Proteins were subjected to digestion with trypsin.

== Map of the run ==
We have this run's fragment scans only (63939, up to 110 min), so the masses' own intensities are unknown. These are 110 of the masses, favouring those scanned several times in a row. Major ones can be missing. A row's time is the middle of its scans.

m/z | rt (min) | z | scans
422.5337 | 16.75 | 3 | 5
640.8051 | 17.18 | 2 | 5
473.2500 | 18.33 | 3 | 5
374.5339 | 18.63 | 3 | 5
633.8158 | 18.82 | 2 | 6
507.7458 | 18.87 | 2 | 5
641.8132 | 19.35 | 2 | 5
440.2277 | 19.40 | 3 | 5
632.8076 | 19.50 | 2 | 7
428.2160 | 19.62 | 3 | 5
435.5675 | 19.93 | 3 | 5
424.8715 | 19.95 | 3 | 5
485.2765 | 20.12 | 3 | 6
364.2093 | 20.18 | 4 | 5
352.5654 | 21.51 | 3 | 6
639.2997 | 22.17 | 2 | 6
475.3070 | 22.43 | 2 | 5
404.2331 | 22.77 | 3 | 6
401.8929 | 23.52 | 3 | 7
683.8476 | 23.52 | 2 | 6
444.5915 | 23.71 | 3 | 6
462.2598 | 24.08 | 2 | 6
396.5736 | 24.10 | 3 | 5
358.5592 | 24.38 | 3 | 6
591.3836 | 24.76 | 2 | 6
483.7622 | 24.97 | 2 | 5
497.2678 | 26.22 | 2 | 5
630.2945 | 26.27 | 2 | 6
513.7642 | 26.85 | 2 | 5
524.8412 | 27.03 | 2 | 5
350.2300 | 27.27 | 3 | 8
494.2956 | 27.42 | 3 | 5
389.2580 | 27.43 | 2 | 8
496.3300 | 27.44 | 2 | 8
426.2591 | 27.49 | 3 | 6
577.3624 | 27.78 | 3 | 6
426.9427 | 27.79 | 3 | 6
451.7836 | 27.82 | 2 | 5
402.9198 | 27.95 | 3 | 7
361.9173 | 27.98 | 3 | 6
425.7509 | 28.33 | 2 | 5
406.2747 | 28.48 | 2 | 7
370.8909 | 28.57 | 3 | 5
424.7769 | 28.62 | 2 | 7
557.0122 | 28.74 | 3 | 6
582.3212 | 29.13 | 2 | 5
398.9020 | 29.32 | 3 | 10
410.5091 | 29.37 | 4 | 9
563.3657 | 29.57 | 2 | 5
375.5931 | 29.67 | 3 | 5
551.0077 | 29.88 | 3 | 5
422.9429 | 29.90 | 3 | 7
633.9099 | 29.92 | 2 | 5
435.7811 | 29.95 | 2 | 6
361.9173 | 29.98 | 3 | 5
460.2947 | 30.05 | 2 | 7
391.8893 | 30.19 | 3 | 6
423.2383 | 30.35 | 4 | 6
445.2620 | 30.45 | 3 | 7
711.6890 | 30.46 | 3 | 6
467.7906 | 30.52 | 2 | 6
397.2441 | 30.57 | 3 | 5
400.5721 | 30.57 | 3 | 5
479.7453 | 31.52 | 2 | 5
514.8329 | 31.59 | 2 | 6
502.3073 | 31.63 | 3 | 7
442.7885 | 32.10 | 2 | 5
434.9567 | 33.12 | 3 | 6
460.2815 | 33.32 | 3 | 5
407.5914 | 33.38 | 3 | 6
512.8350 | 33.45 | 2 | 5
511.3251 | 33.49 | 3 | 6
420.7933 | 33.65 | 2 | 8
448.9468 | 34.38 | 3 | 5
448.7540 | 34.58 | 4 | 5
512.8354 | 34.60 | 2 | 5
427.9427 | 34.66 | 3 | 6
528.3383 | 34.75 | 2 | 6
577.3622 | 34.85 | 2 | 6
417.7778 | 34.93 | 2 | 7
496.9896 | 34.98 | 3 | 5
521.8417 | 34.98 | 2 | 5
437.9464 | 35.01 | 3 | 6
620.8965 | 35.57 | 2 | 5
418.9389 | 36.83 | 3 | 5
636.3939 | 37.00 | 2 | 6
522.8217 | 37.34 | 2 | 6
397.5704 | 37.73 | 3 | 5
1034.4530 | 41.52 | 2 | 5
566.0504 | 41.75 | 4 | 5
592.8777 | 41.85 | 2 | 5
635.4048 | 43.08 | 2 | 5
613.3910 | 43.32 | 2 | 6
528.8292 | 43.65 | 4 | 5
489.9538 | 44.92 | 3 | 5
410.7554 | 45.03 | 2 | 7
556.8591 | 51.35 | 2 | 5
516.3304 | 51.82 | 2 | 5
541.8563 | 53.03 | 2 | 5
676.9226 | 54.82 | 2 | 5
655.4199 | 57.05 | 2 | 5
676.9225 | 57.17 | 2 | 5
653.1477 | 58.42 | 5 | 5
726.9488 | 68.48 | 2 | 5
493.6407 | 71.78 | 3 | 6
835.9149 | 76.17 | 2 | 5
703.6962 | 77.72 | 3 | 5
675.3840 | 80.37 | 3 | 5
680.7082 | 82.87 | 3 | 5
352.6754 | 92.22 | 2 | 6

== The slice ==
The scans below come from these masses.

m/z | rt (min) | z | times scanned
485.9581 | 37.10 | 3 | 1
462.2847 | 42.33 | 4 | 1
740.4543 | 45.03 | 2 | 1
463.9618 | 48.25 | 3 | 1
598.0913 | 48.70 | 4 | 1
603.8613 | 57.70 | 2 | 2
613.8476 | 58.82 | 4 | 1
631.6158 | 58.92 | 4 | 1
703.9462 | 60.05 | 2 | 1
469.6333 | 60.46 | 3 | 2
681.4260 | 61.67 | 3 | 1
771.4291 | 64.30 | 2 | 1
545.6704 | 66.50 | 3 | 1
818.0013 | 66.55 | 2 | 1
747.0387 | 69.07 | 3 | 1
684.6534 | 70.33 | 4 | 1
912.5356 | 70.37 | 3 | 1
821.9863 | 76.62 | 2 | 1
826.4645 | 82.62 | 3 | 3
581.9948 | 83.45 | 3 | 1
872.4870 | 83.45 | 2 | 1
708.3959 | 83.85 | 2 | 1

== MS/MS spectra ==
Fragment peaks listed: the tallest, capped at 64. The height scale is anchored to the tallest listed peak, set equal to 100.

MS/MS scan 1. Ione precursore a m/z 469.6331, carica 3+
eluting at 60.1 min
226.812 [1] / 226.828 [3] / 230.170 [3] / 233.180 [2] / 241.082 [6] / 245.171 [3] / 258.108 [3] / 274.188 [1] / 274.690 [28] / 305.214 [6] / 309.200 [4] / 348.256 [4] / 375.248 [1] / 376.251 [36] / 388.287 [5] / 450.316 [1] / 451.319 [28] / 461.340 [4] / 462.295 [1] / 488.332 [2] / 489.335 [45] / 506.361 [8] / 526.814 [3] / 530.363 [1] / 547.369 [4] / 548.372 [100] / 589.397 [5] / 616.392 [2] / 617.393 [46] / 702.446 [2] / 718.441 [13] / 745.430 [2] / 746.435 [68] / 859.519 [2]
Ion assignments:
451.319,y(1)
548.372,y(2)
274.690,y(2)^2
376.251,b(1)
489.335,b(2)
617.393,b(3)
746.435,b(4)
859.519,b(5)
530.363,y(2)-18
348.256,a(1)
461.340,a(2)
589.397,a(3)
718.441,a(4)
258.108,int(QE)
305.214,intact tag
Leading candidate: (+304.21)-ALQEIPK(+304.21), firm, 98%

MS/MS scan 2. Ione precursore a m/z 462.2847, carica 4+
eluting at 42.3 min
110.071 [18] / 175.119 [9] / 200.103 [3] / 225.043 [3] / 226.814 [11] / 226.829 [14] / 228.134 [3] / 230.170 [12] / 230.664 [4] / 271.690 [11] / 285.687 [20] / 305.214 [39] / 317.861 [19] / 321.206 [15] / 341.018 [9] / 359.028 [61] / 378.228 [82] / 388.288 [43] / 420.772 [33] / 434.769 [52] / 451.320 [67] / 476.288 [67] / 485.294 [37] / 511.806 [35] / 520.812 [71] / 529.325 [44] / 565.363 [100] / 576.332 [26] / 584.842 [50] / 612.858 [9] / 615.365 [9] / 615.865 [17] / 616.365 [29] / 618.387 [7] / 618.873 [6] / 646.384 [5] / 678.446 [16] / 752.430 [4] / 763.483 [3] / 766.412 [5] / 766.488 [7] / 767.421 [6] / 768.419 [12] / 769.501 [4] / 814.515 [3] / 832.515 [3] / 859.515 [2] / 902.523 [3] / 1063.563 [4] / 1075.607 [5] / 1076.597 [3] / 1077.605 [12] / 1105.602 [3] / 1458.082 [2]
Ion assignments:
451.320,y(1)
565.363,y(2)
678.446,y(3)
285.687,b(2)^2
321.206,b(3)^2
378.228,b(4)^2
434.769,b(5)^2
485.294,b(6)^2
520.812,b(7)^2
584.842,b(8)^2
476.288,b(6)-18^2
511.806,b(7)-18^2
576.332,b(8)-17^2
200.103,int(AQ)
228.134,int(NL)
618.387,int(K(+304.21)AN)
110.071,imm(H)
305.214,intact tag
Leading candidate: HK(+304.21)ANLTAQINK(+304.21), firm, 99%

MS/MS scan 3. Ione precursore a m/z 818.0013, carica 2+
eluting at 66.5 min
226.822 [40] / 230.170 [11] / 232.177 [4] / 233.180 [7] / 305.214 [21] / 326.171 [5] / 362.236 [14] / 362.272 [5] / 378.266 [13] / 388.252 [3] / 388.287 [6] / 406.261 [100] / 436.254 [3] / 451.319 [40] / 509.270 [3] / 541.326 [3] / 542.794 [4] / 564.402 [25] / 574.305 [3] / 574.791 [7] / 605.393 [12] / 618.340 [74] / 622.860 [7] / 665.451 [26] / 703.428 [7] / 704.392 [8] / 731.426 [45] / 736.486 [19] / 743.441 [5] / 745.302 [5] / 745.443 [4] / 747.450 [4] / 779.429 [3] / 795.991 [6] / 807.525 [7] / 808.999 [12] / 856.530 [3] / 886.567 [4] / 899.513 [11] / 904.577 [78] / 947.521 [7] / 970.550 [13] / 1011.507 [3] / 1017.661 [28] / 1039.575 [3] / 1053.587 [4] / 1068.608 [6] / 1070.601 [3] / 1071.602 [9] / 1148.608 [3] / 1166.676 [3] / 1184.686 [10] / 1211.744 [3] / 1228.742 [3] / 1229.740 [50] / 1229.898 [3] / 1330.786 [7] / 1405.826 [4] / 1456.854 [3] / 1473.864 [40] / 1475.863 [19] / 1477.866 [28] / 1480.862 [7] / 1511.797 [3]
Ion assignments:
451.319,y(1)
564.402,y(2)
665.451,y(3)
736.486,y(4)
807.525,y(5)
904.577,y(6)
1017.661,y(7)
1229.740,y(9)
406.261,b(1)
618.340,b(3)
731.426,b(4)
899.513,b(6)
970.550,b(7)
1071.602,b(8)
1184.686,b(9)
886.567,y(6)-18
1053.587,b(8)-18
1166.676,b(9)-18
378.266,a(1)
703.428,a(4)
808.999,parent-18^2
326.171,int(PDL)
305.214,intact tag
Leading candidate: (+304.21)-TPDLPAATLK(+304.21), firm, 99%

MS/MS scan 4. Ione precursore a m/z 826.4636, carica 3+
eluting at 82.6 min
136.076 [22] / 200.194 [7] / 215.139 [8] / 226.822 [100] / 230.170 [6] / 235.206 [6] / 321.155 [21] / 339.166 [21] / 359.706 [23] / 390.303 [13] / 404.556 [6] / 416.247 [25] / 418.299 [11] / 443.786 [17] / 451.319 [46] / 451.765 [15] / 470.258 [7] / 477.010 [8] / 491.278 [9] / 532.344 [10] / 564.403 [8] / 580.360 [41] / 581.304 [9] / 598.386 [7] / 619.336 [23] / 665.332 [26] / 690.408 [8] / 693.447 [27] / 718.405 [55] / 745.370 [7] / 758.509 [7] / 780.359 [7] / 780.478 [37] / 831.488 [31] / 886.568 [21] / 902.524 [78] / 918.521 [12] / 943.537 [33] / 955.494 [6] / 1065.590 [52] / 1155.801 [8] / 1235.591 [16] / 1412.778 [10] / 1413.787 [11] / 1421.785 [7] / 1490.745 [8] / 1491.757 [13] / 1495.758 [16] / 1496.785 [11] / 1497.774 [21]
Ion assignments:
451.319,y(1)
580.360,y(2)
693.447,y(3)
780.478,y(4)
943.537,y(5)
491.278,b(2)
619.336,b(3)
718.405,b(4)
831.488,b(5)
902.524,b(6)
1065.590,b(7)
690.408,a(4)
215.139,int(TL)
470.258,int(EQVL)
136.076,imm(Y)
Leading candidate: (+304.21)-GEQVLAYPGTTLYSLEK(+304.21), firm, 99%

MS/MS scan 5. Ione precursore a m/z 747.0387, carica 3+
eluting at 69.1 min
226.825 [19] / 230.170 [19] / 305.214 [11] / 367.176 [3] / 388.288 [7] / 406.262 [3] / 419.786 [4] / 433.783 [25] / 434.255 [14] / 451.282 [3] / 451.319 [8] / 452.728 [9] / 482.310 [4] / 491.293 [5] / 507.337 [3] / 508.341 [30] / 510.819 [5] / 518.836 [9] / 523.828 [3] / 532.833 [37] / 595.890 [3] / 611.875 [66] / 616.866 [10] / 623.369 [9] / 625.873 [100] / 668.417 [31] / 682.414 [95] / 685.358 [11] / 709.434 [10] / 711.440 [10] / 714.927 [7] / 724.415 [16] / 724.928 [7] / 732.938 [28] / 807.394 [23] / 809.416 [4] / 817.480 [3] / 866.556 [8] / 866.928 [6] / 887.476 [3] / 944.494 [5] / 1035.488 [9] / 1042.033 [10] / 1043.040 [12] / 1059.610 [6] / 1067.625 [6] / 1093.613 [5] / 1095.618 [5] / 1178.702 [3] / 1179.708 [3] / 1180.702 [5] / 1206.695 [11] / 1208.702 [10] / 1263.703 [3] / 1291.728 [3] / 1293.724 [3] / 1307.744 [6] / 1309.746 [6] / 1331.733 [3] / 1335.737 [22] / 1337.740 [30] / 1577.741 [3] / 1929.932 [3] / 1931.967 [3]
Ion assignments:
451.319,y(1)
508.341,y(2)
724.415,y(4)
887.476,y(5)
944.494,y(6)
491.293,b(1)
807.394,b(4)
1035.488,b(6)
305.214,intact tag
Leading candidate: (+304.21)-WSNDPMIM(+15.99)GYSEGK(+304.21), good, 85%

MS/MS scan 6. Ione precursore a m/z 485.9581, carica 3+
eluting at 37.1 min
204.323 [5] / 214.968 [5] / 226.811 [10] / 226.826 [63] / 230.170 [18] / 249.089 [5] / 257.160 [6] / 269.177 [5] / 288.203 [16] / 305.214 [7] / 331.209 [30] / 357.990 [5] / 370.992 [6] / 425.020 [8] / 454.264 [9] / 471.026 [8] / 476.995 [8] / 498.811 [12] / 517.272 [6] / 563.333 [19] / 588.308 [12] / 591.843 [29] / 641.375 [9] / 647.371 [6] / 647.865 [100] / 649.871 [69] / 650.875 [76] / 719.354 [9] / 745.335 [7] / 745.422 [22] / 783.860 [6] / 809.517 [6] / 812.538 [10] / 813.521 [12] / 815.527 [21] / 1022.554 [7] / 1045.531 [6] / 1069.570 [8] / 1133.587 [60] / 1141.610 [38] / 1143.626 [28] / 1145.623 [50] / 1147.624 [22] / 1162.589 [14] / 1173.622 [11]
Ion assignments:
331.209,y(3)
517.272,y(5)
588.308,y(6)
719.354,y(7)
498.811,b(4)^2
563.333,b(5)^2
591.843,b(6)^2
641.375,b(7)^2
257.160,y(2)-17
305.214,intact tag
Leading candidate: (+304.21)-K(+304.21)MAGEGVR, good, 90%

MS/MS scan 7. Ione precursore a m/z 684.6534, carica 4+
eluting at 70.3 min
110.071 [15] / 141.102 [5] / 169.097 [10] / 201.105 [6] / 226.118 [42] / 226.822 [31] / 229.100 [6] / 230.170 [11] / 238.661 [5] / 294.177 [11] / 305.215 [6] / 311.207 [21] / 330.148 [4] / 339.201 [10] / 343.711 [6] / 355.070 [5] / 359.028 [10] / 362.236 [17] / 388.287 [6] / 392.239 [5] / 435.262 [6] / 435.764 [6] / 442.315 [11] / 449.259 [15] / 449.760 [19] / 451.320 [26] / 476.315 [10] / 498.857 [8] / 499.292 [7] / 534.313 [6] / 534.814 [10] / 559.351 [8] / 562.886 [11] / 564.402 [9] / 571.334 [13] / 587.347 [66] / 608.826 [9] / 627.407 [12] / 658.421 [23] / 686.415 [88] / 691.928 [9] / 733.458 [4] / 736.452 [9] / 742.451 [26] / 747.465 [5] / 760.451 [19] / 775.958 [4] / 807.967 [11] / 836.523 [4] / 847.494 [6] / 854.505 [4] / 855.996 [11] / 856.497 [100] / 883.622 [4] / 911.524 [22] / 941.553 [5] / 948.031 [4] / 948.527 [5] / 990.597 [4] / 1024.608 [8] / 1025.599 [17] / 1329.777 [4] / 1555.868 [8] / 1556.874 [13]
Ion assignments:
451.320,y(1)
883.622,y(2)
442.315,y(2)^2
498.857,y(3)^2
562.886,y(4)^2
627.407,y(5)^2
691.928,y(6)^2
742.451,y(7)^2
807.967,y(8)^2
856.497,y(9)^2
571.334,y(9)^3
941.553,y(11)^2
1025.599,y(13)^2
362.236,b(1)
587.347,b(3)
686.415,b(4)
854.505,b(6)
911.524,b(7)
1024.608,b(8)
847.494,y(9)-18^2
559.351,a(3)
658.421,a(4)
141.102,int(PA-28)
169.097,int(PA)
201.105,int(PM-28)
226.118,int(PQ)
229.100,int(PM)
330.148,int(PMT)
339.201,int(PAGL)
305.215,intact tag
Leading candidate: (+304.21)-GPQVPAGLPMTEEQLK(+304.21)K(+304.21), firm, 99%

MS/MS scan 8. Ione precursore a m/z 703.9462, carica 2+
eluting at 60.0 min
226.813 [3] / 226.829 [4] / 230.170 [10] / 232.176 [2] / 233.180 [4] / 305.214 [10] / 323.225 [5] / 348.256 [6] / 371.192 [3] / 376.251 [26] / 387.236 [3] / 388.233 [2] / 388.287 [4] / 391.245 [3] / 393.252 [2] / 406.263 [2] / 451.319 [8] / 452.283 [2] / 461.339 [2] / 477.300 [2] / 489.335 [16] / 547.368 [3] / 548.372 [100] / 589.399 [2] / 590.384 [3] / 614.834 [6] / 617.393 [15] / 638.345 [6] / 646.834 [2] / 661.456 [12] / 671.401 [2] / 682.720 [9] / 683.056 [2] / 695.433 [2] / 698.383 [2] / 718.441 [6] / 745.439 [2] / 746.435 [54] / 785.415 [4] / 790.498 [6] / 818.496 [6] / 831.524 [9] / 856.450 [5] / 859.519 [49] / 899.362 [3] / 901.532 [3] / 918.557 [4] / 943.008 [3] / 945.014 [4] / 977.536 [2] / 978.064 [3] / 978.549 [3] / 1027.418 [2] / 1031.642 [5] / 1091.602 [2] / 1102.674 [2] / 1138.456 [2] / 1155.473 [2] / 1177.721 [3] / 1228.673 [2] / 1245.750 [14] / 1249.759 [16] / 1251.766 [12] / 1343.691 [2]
The same neutral mass as scan 1, in a different charge state and at about the same time. Recurring here: that scan's b(1), b(2), b(3), b(4), b(5), y(1) and y(2).
Ion assignments:
451.319,y(1)
548.372,y(2)
661.456,y(3)
790.498,y(4)
918.557,y(5)
1031.642,y(6)
376.251,b(1)
489.335,b(2)
617.393,b(3)
746.435,b(4)
859.519,b(5)
387.236,y(4)-17^2
901.532,y(5)-17
348.256,a(1)
461.339,a(2)
589.399,a(3)
718.441,a(4)
831.524,a(5)
695.433,parent-17^2
371.192,int(LQE)
305.214,intact tag
Leading candidate: (+304.21)-ALQEIPK(+304.21), firm, 99%

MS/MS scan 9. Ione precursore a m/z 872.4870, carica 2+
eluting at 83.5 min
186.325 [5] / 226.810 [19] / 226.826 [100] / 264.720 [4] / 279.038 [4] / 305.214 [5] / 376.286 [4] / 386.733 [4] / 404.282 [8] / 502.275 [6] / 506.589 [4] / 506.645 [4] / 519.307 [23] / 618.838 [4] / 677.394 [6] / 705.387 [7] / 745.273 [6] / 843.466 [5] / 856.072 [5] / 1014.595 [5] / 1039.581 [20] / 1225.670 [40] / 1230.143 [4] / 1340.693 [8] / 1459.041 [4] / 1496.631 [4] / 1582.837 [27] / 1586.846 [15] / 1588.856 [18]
Ion assignments:
502.275,y(4)
843.466,y(7)
1039.581,y(9)
1225.670,y(10)
1340.693,y(11)
404.282,b(1)
519.307,b(2)
705.387,b(3)
1014.595,b(6)
376.286,a(1)
677.394,a(3)
305.214,intact tag
Leading candidate: (+304.21)-VDWPVLVENVNR, firm, 99%

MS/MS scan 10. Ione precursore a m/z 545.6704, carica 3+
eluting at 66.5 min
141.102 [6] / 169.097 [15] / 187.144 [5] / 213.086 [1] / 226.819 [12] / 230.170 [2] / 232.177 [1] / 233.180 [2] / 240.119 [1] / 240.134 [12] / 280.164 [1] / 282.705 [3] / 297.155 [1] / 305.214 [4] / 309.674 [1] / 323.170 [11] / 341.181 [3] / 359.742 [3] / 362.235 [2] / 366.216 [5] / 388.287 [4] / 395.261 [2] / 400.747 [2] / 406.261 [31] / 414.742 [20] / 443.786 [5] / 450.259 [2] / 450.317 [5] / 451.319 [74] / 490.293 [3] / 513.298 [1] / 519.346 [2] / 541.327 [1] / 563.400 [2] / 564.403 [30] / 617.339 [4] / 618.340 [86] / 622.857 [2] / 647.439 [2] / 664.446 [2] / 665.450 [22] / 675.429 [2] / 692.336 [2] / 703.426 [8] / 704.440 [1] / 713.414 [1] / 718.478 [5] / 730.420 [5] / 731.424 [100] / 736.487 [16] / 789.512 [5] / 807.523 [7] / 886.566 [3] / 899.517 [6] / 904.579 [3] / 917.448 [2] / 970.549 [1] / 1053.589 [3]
Same neutral mass as scan 3, in a different charge state and at about the same time. Recurring here: that scan's b(6), b(7), y(1), y(2), y(3), y(4), y(5) and y(6).
Ion assignments:
451.319,y(1)
564.403,y(2)
282.705,y(2)^2
665.450,y(3)
736.487,y(4)
807.523,y(5)
904.579,y(6)
406.261,b(1)
618.340,b(3)
731.424,b(4)
899.517,b(6)
970.549,b(7)
647.439,y(3)-18
718.478,y(4)-18
359.742,y(4)-18^2
789.512,y(5)-18
395.261,y(5)-18^2
886.566,y(6)-18
443.786,y(6)-18^2
713.414,b(4)-18
1053.589,b(8)-18
703.426,a(4)
141.102,int(PA-28)
169.097,int(PA)
213.086,int(PD)
240.134,int(PAA)
341.181,int(PAAT)
305.214,intact tag
Leading candidate: (+304.21)-TPDLPAATLK(+304.21), firm, 99%

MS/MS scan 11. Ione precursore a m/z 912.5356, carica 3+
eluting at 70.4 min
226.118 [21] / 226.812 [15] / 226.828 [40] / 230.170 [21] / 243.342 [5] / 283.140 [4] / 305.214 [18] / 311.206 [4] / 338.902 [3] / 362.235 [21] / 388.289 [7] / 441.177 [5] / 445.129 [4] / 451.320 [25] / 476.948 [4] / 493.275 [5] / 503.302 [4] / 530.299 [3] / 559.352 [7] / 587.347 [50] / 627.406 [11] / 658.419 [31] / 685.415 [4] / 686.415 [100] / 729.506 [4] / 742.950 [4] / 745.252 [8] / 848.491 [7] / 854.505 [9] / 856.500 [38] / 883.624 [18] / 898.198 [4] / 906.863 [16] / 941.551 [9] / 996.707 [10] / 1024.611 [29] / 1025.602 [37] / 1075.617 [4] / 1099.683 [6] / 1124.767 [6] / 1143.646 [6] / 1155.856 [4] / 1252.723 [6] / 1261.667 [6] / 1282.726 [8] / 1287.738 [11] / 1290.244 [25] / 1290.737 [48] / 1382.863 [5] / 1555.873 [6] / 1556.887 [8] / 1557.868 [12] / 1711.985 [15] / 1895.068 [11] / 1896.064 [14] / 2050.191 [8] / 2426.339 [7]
The same neutral mass as scan 7, in a different charge state and at about the same time. Recurring here: scan 7's b(6), b(8), y(1), y(2), y(5)^2, y(9)^2, y(11)^2 and y(13)^2.
Ion assignments:
451.320,y(1)
883.624,y(2)
996.707,y(3)
1124.767,y(4)
627.406,y(5)^2
1382.863,y(6)
1711.985,y(9)
856.500,y(9)^2
941.551,y(11)^2
2050.191,y(13)
1025.602,y(13)^2
362.235,b(1)
587.347,b(3)
686.415,b(4)
854.505,b(6)
1024.611,b(8)
559.352,a(3)
658.419,a(4)
906.863,parent-17^3
226.118,int(PQ)
493.275,int(PQVPA)
305.214,intact tag
Leading candidate: (+304.21)-GPQVPAGLPMTEEQLK(+304.21)K(+304.21), firm, 99%

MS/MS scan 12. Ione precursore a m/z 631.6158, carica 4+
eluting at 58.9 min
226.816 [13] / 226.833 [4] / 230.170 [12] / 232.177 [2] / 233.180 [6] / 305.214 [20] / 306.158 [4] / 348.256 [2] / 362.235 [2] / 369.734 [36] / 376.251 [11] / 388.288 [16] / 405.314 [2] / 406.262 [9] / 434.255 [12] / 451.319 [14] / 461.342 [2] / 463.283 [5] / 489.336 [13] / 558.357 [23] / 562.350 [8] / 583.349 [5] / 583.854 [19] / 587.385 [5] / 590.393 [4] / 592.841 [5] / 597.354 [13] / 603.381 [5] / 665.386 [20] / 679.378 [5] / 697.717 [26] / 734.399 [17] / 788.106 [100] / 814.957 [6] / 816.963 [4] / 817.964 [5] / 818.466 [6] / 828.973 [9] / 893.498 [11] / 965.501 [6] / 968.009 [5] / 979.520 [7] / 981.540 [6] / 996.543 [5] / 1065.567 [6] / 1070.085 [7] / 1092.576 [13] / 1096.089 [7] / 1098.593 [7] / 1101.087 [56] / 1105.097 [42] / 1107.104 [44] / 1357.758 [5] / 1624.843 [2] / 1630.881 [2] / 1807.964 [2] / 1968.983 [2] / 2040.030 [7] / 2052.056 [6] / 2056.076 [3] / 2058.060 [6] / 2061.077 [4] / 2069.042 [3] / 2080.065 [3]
Ion assignments:
451.319,y(1)
369.734,y(3)^2
434.255,y(4)^2
996.543,y(5)
679.378,y(8)^2
597.354,y(9)^3
406.262,b(1)
463.283,b(2)
562.350,b(3)
734.399,b(5)
583.854,b(6)^2
665.386,b(7)^2
828.973,b(10)^2
893.498,b(11)^2
590.393,y(2)-17
979.520,y(5)-17
305.214,intact tag
Leading candidate: (+304.21)-TGVGDK(+304.21)YVVEEMRK(+304.21), firm, 99%

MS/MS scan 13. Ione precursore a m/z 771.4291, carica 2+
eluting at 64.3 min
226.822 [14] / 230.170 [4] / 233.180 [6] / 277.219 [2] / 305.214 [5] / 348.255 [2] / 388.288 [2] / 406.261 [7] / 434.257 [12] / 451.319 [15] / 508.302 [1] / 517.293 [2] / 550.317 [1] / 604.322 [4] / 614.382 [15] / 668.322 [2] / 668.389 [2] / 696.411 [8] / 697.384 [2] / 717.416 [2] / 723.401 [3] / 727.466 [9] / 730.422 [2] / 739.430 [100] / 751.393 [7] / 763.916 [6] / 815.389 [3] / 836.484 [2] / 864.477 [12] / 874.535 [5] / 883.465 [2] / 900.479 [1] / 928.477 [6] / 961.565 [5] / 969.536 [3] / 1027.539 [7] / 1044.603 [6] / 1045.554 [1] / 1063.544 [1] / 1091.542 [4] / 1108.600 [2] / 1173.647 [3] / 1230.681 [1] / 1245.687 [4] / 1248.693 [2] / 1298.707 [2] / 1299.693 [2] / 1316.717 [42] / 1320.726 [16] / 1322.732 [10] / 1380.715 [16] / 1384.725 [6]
Ion assignments:
451.319,y(1)
614.382,y(2)
727.466,y(3)
874.535,y(4)
961.565,y(5)
1108.600,y(6)
434.257,b(1)
668.322,b(3)
815.389,b(4)
928.477,b(5)
1091.542,b(6)
1044.603,y(6)-64
517.293,b(2)-64
604.322,b(3)-64
751.393,b(4)-64
864.477,b(5)-64
1027.539,b(6)-64
406.261,a(1)
900.479,a(5)
1063.544,a(6)
739.430,parent-64^2
305.214,intact tag
Leading candidate: (+304.21)-EM(+15.99)SFLYK(+304.21), firm, 99%

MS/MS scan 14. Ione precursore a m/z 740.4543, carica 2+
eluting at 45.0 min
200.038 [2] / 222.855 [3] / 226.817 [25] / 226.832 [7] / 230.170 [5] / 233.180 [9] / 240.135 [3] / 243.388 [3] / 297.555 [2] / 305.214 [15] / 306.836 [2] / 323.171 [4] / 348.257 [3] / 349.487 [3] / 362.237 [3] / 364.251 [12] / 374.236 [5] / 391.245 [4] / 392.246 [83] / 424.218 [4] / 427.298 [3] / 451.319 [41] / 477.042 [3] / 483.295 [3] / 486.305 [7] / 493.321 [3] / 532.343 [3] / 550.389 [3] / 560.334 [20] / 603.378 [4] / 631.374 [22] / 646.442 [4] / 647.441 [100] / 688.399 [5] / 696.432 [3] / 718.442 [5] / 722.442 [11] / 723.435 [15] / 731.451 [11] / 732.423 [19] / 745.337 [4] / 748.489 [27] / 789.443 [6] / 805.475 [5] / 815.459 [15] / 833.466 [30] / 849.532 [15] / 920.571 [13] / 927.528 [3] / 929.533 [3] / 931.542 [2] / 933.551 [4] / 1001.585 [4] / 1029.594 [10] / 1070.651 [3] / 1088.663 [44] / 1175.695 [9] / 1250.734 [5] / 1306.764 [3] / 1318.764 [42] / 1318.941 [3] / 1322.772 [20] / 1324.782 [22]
Ion assignments:
451.319,y(1)
550.389,y(2)
647.441,y(3)
748.489,y(4)
849.532,y(5)
920.571,y(6)
1088.663,y(8)
392.246,b(1)
560.334,b(3)
631.374,b(4)
732.423,b(5)
833.466,b(6)
1029.594,b(8)
1070.651,y(8)-18
815.459,b(6)-18
364.251,a(1)
532.343,a(3)
603.378,a(4)
805.475,a(6)
731.451,parent-18^2
240.135,int(PAA)
305.214,intact tag
Leading candidate: (+304.21)-SPAATTPVK(+304.21), firm, 99%

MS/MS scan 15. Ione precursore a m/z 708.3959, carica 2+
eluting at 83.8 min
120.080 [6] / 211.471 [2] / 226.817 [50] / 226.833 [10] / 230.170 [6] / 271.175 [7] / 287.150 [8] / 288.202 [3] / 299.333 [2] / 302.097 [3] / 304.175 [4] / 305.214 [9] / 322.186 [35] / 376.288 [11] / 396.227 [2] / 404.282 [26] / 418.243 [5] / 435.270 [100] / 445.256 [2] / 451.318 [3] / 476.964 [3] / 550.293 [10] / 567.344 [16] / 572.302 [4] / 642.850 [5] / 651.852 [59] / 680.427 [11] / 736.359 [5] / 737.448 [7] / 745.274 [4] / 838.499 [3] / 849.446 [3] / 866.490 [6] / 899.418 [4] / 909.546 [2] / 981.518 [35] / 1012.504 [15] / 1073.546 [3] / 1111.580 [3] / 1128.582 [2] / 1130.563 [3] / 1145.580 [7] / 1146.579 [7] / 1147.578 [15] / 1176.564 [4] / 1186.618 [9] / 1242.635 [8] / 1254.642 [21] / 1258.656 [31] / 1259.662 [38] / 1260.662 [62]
Ion assignments:
288.202,y(2)
435.270,y(3)
550.293,y(4)
736.359,y(6)
849.446,y(7)
1012.504,y(8)
404.282,b(1)
567.344,b(2)
680.427,b(3)
737.448,b(4)
866.490,b(5)
981.518,b(6)
1128.582,b(7)
642.850,b(8)^2
271.175,y(2)-17
418.243,y(3)-17
376.288,a(1)
838.499,a(5)
302.097,int(GED)
120.080,imm(F)
305.214,intact tag
Leading candidate: (+304.21)-VYLGEDFRL, firm, 99%

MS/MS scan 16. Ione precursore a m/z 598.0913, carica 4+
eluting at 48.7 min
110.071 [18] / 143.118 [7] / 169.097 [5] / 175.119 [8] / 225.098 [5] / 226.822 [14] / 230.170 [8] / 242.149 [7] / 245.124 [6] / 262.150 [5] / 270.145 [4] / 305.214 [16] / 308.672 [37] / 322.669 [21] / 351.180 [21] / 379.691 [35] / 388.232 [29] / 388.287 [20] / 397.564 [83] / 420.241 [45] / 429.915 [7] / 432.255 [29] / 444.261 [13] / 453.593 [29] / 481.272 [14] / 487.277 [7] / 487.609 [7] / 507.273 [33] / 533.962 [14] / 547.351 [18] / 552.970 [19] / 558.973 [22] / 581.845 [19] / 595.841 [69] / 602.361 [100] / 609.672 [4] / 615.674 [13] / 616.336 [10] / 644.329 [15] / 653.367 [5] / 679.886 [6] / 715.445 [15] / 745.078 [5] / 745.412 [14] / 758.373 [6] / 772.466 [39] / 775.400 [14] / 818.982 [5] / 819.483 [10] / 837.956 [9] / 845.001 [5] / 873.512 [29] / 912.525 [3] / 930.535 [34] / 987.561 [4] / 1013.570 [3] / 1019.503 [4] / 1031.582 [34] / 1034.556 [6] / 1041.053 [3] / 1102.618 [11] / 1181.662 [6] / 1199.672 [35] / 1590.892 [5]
Ion assignments:
175.119,y(1)
262.150,y(2)
432.255,y(4)
602.361,y(6)
715.445,y(7)
772.466,y(8)
873.512,y(9)
930.535,y(10)
1031.582,y(11)
1102.618,y(12)
1199.672,y(13)
845.001,y(15)^2
420.241,b(1)
507.273,b(2)
644.329,b(3)
322.669,b(3)^2
351.180,b(4)^2
758.373,b(5)
379.691,b(5)^2
595.841,b(6)^2
397.564,b(6)^3
429.915,b(7)^3
679.886,b(8)^2
453.593,b(8)^3
487.277,b(9)^3
837.956,b(12)^2
558.973,b(12)^3
615.674,b(14)^3
653.367,b(15)^3
245.124,y(2)-17
912.525,y(10)-18
1013.570,y(11)-18
1181.662,y(13)-18
616.336,a(3)
169.097,int(PA)
225.098,int(SH)
242.149,int(GLA)
270.145,int(PAT)
547.351,int(GGK(+304.21))
110.071,imm(H)
305.214,intact tag
487.609,b(9)^3 M+1
Leading candidate: (+304.21)-DSHGGK(+304.21)PATGTGIGLAVSR, firm, 99%

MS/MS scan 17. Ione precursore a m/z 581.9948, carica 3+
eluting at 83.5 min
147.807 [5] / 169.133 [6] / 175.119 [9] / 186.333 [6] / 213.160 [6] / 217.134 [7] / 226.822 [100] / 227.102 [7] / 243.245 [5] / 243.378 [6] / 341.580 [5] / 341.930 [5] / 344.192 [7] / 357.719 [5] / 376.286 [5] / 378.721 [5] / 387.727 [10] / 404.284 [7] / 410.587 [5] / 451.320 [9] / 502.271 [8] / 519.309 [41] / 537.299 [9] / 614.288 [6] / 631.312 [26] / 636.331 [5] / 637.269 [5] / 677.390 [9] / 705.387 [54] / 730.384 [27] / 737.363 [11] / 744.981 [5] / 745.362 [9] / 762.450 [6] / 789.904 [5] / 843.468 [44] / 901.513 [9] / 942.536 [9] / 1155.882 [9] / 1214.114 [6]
Same neutral mass as scan 9, at another charge and at about the same time. Shared peaks include that scan's b(1), b(2), b(3), y(4) and y(7).
Ion assignments:
175.119,y(1)
502.271,y(4)
631.312,y(5)
730.384,y(6)
843.468,y(7)
942.536,y(8)
404.284,b(1)
519.309,b(2)
705.387,b(3)
901.513,b(5)
614.288,y(5)-17
376.286,a(1)
677.390,a(3)
213.160,int(VL)
Leading candidate: (+304.21)-VDWPVLVENVNR, firm, 99%

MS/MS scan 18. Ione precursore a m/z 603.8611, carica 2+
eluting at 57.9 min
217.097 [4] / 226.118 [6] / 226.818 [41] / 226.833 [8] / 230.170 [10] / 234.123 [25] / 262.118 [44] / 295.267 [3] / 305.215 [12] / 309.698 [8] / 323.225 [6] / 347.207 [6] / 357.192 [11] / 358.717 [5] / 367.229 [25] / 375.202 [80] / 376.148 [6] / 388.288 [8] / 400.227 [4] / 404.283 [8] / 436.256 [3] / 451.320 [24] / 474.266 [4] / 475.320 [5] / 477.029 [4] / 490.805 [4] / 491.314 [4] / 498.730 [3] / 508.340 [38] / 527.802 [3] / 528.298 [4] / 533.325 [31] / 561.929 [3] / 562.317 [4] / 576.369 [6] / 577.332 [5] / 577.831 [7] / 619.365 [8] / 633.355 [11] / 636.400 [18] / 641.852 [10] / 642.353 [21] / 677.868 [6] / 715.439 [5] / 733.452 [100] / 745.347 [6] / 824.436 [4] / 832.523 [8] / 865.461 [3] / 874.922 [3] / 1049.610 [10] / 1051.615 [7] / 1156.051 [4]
Ion assignments:
451.320,y(1)
508.340,y(2)
636.400,y(3)
733.452,y(4)
367.229,y(4)^2
832.523,y(5)
262.118,b(2)
375.202,b(3)
474.266,b(4)
491.314,y(2)-17
715.439,y(4)-18
358.717,y(4)-17^2
357.192,b(3)-18
234.123,a(2)
347.207,a(3)
226.118,int(PQ)
305.215,intact tag
Leading candidate: NFLVPQGK(+304.21), firm, 99%

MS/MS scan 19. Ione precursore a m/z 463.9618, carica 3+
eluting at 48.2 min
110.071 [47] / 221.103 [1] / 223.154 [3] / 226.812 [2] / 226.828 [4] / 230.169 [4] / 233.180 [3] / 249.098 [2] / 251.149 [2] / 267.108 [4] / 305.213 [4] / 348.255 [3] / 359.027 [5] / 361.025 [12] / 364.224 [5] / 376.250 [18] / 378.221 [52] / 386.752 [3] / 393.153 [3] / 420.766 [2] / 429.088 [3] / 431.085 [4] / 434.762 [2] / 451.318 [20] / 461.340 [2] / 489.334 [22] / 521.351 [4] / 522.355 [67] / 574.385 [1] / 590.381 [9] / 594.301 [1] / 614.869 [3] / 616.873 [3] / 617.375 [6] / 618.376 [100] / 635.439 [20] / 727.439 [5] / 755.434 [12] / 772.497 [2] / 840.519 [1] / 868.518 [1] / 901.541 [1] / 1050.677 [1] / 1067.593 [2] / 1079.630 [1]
Ion assignments:
451.318,y(1)
522.355,y(2)
635.439,y(3)
772.497,y(4)
386.752,y(4)^2
901.541,y(5)
376.250,b(1)
489.334,b(2)
618.376,b(3)
755.434,b(4)
378.221,b(4)^2
868.518,b(5)
434.762,b(5)^2
348.255,a(1)
461.340,a(2)
590.381,a(3)
727.439,a(4)
840.519,a(5)
223.154,int(HI-28)
249.098,int(EH-18)
251.149,int(HI)
267.108,int(EH)
110.071,imm(H)
305.213,intact tag
Leading candidate: (+304.21)-AIEHIAK(+304.21), firm, 99%

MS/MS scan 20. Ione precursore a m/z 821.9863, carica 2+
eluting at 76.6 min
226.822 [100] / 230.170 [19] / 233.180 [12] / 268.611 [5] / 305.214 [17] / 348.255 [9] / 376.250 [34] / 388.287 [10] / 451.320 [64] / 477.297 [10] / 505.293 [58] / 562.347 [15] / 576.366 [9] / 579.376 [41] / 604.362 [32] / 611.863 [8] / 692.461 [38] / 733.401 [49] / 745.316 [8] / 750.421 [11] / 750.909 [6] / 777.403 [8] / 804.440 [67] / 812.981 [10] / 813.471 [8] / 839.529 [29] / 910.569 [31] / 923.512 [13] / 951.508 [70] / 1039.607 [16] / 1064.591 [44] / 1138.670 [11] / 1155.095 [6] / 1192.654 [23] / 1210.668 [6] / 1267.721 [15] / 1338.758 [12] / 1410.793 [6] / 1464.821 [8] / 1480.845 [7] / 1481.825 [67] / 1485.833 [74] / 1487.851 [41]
Ion assignments:
451.320,y(1)
579.376,y(2)
692.461,y(3)
839.529,y(4)
910.569,y(5)
1039.607,y(6)
1138.670,y(7)
1267.721,y(8)
376.250,b(1)
505.293,b(2)
604.362,b(3)
733.401,b(4)
804.440,b(5)
951.508,b(6)
1064.591,b(7)
1192.654,b(8)
562.347,y(2)-17
348.255,a(1)
477.297,a(2)
576.366,a(3)
923.512,a(6)
812.981,parent-18^2
813.471,parent-17^2
305.214,intact tag
Leading candidate: (+304.21)-AEVEAFLQK(+304.21), firm, 99%

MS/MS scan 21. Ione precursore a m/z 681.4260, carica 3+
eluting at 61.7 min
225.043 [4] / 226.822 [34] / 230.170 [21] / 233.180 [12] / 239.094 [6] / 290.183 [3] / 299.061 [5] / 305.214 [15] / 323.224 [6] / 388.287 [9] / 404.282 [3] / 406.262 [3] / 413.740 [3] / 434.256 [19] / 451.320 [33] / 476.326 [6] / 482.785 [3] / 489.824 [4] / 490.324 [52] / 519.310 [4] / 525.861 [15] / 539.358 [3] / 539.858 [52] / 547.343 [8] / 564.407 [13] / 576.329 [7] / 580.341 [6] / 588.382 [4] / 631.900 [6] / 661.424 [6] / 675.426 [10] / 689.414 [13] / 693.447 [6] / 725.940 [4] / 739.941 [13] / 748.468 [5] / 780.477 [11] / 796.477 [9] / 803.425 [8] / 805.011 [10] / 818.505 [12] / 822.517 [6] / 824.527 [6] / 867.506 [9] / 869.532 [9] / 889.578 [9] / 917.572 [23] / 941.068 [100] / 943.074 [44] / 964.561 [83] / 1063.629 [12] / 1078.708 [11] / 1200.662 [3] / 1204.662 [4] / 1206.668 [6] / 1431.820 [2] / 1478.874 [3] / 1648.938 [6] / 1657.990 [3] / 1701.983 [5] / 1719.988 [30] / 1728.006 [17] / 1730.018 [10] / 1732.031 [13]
Ion assignments:
451.320,y(1)
564.407,y(2)
693.447,y(3)
780.477,y(4)
867.506,y(5)
964.561,y(6)
482.785,y(6)^2
1063.629,y(7)
748.468,y(8)^2
805.011,y(9)^2
434.256,b(1)
547.343,b(2)
490.324,b(3)^2
1078.708,b(4)
539.858,b(4)^2
588.382,b(5)^2
631.900,b(6)^2
1478.874,b(8)
739.941,b(8)^2
796.477,b(9)^2
406.262,a(1)
305.214,intact tag
Leading candidate: (+304.21)-ELK(+304.21)VPSSELK(+304.21), firm, 99%

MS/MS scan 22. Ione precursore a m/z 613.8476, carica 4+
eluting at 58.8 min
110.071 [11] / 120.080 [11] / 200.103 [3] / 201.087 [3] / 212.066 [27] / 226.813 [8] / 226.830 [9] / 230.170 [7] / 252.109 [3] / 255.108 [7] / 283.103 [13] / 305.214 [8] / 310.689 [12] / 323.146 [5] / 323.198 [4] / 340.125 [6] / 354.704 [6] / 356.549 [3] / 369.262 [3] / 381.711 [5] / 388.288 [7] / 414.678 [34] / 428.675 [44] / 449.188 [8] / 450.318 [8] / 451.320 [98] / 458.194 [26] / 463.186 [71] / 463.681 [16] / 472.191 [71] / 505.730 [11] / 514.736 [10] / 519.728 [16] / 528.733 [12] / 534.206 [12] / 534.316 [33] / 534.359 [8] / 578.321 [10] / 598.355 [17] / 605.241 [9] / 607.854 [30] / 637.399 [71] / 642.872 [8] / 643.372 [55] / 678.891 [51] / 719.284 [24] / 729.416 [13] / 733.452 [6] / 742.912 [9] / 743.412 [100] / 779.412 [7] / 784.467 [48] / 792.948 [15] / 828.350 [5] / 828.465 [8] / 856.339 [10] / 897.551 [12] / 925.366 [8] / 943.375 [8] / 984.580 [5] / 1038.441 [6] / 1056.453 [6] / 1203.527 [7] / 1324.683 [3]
Ion assignments:
451.320,y(1)
598.355,y(2)
369.262,b(1)^2
534.316,b(4)^2
607.854,b(5)^2
643.372,b(6)^2
678.891,b(7)^2
743.412,b(8)^2
792.948,b(9)^2
828.465,b(10)^2
534.359,y(2)-64
733.452,y(4)-64
120.080,imm(F)
305.214,intact tag
Leading candidate: (+304.21)-K(+304.21)TNDFAAEVAAQM(+15.99)K(+304.21), firm, 99%

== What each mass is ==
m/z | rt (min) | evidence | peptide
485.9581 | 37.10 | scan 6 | (+304.21)-K(+304.21)MAGEGVR
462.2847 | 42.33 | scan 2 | HK(+304.21)ANLTAQINK(+304.21)
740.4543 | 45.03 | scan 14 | (+304.21)-SPAATTPVK(+304.21)
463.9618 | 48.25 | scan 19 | (+304.21)-AIEHIAK(+304.21)
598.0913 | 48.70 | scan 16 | (+304.21)-DSHGGK(+304.21)PATGTGIGLAVSR
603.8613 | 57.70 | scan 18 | NFLVPQGK(+304.21)
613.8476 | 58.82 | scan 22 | (+304.21)-K(+304.21)TNDFAAEVAAQM(+15.99)K(+304.21)
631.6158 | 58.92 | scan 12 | (+304.21)-TGVGDK(+304.21)YVVEEMRK(+304.21)
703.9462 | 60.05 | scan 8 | (+304.21)-ALQEIPK(+304.21)
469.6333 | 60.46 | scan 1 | (+304.21)-ALQEIPK(+304.21)
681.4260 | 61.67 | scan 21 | (+304.21)-ELK(+304.21)VPSSELK(+304.21)
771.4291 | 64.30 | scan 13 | (+304.21)-EM(+15.99)SFLYK(+304.21)
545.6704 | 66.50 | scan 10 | (+304.21)-TPDLPAATLK(+304.21)
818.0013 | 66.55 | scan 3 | (+304.21)-TPDLPAATLK(+304.21)
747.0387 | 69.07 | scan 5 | (+304.21)-WSNDPMIM(+15.99)GYSEGK(+304.21)
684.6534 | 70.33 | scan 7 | (+304.21)-GPQVPAGLPMTEEQLK(+304.21)K(+304.21)
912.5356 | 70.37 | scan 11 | (+304.21)-GPQVPAGLPMTEEQLK(+304.21)K(+304.21)
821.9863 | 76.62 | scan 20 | (+304.21)-AEVEAFLQK(+304.21)
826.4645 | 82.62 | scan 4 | (+304.21)-GEQVLAYPGTTLYSLEK(+304.21)
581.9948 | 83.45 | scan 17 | (+304.21)-VDWPVLVENVNR
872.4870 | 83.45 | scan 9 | (+304.21)-VDWPVLVENVNR
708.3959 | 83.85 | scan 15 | (+304.21)-VYLGEDFRL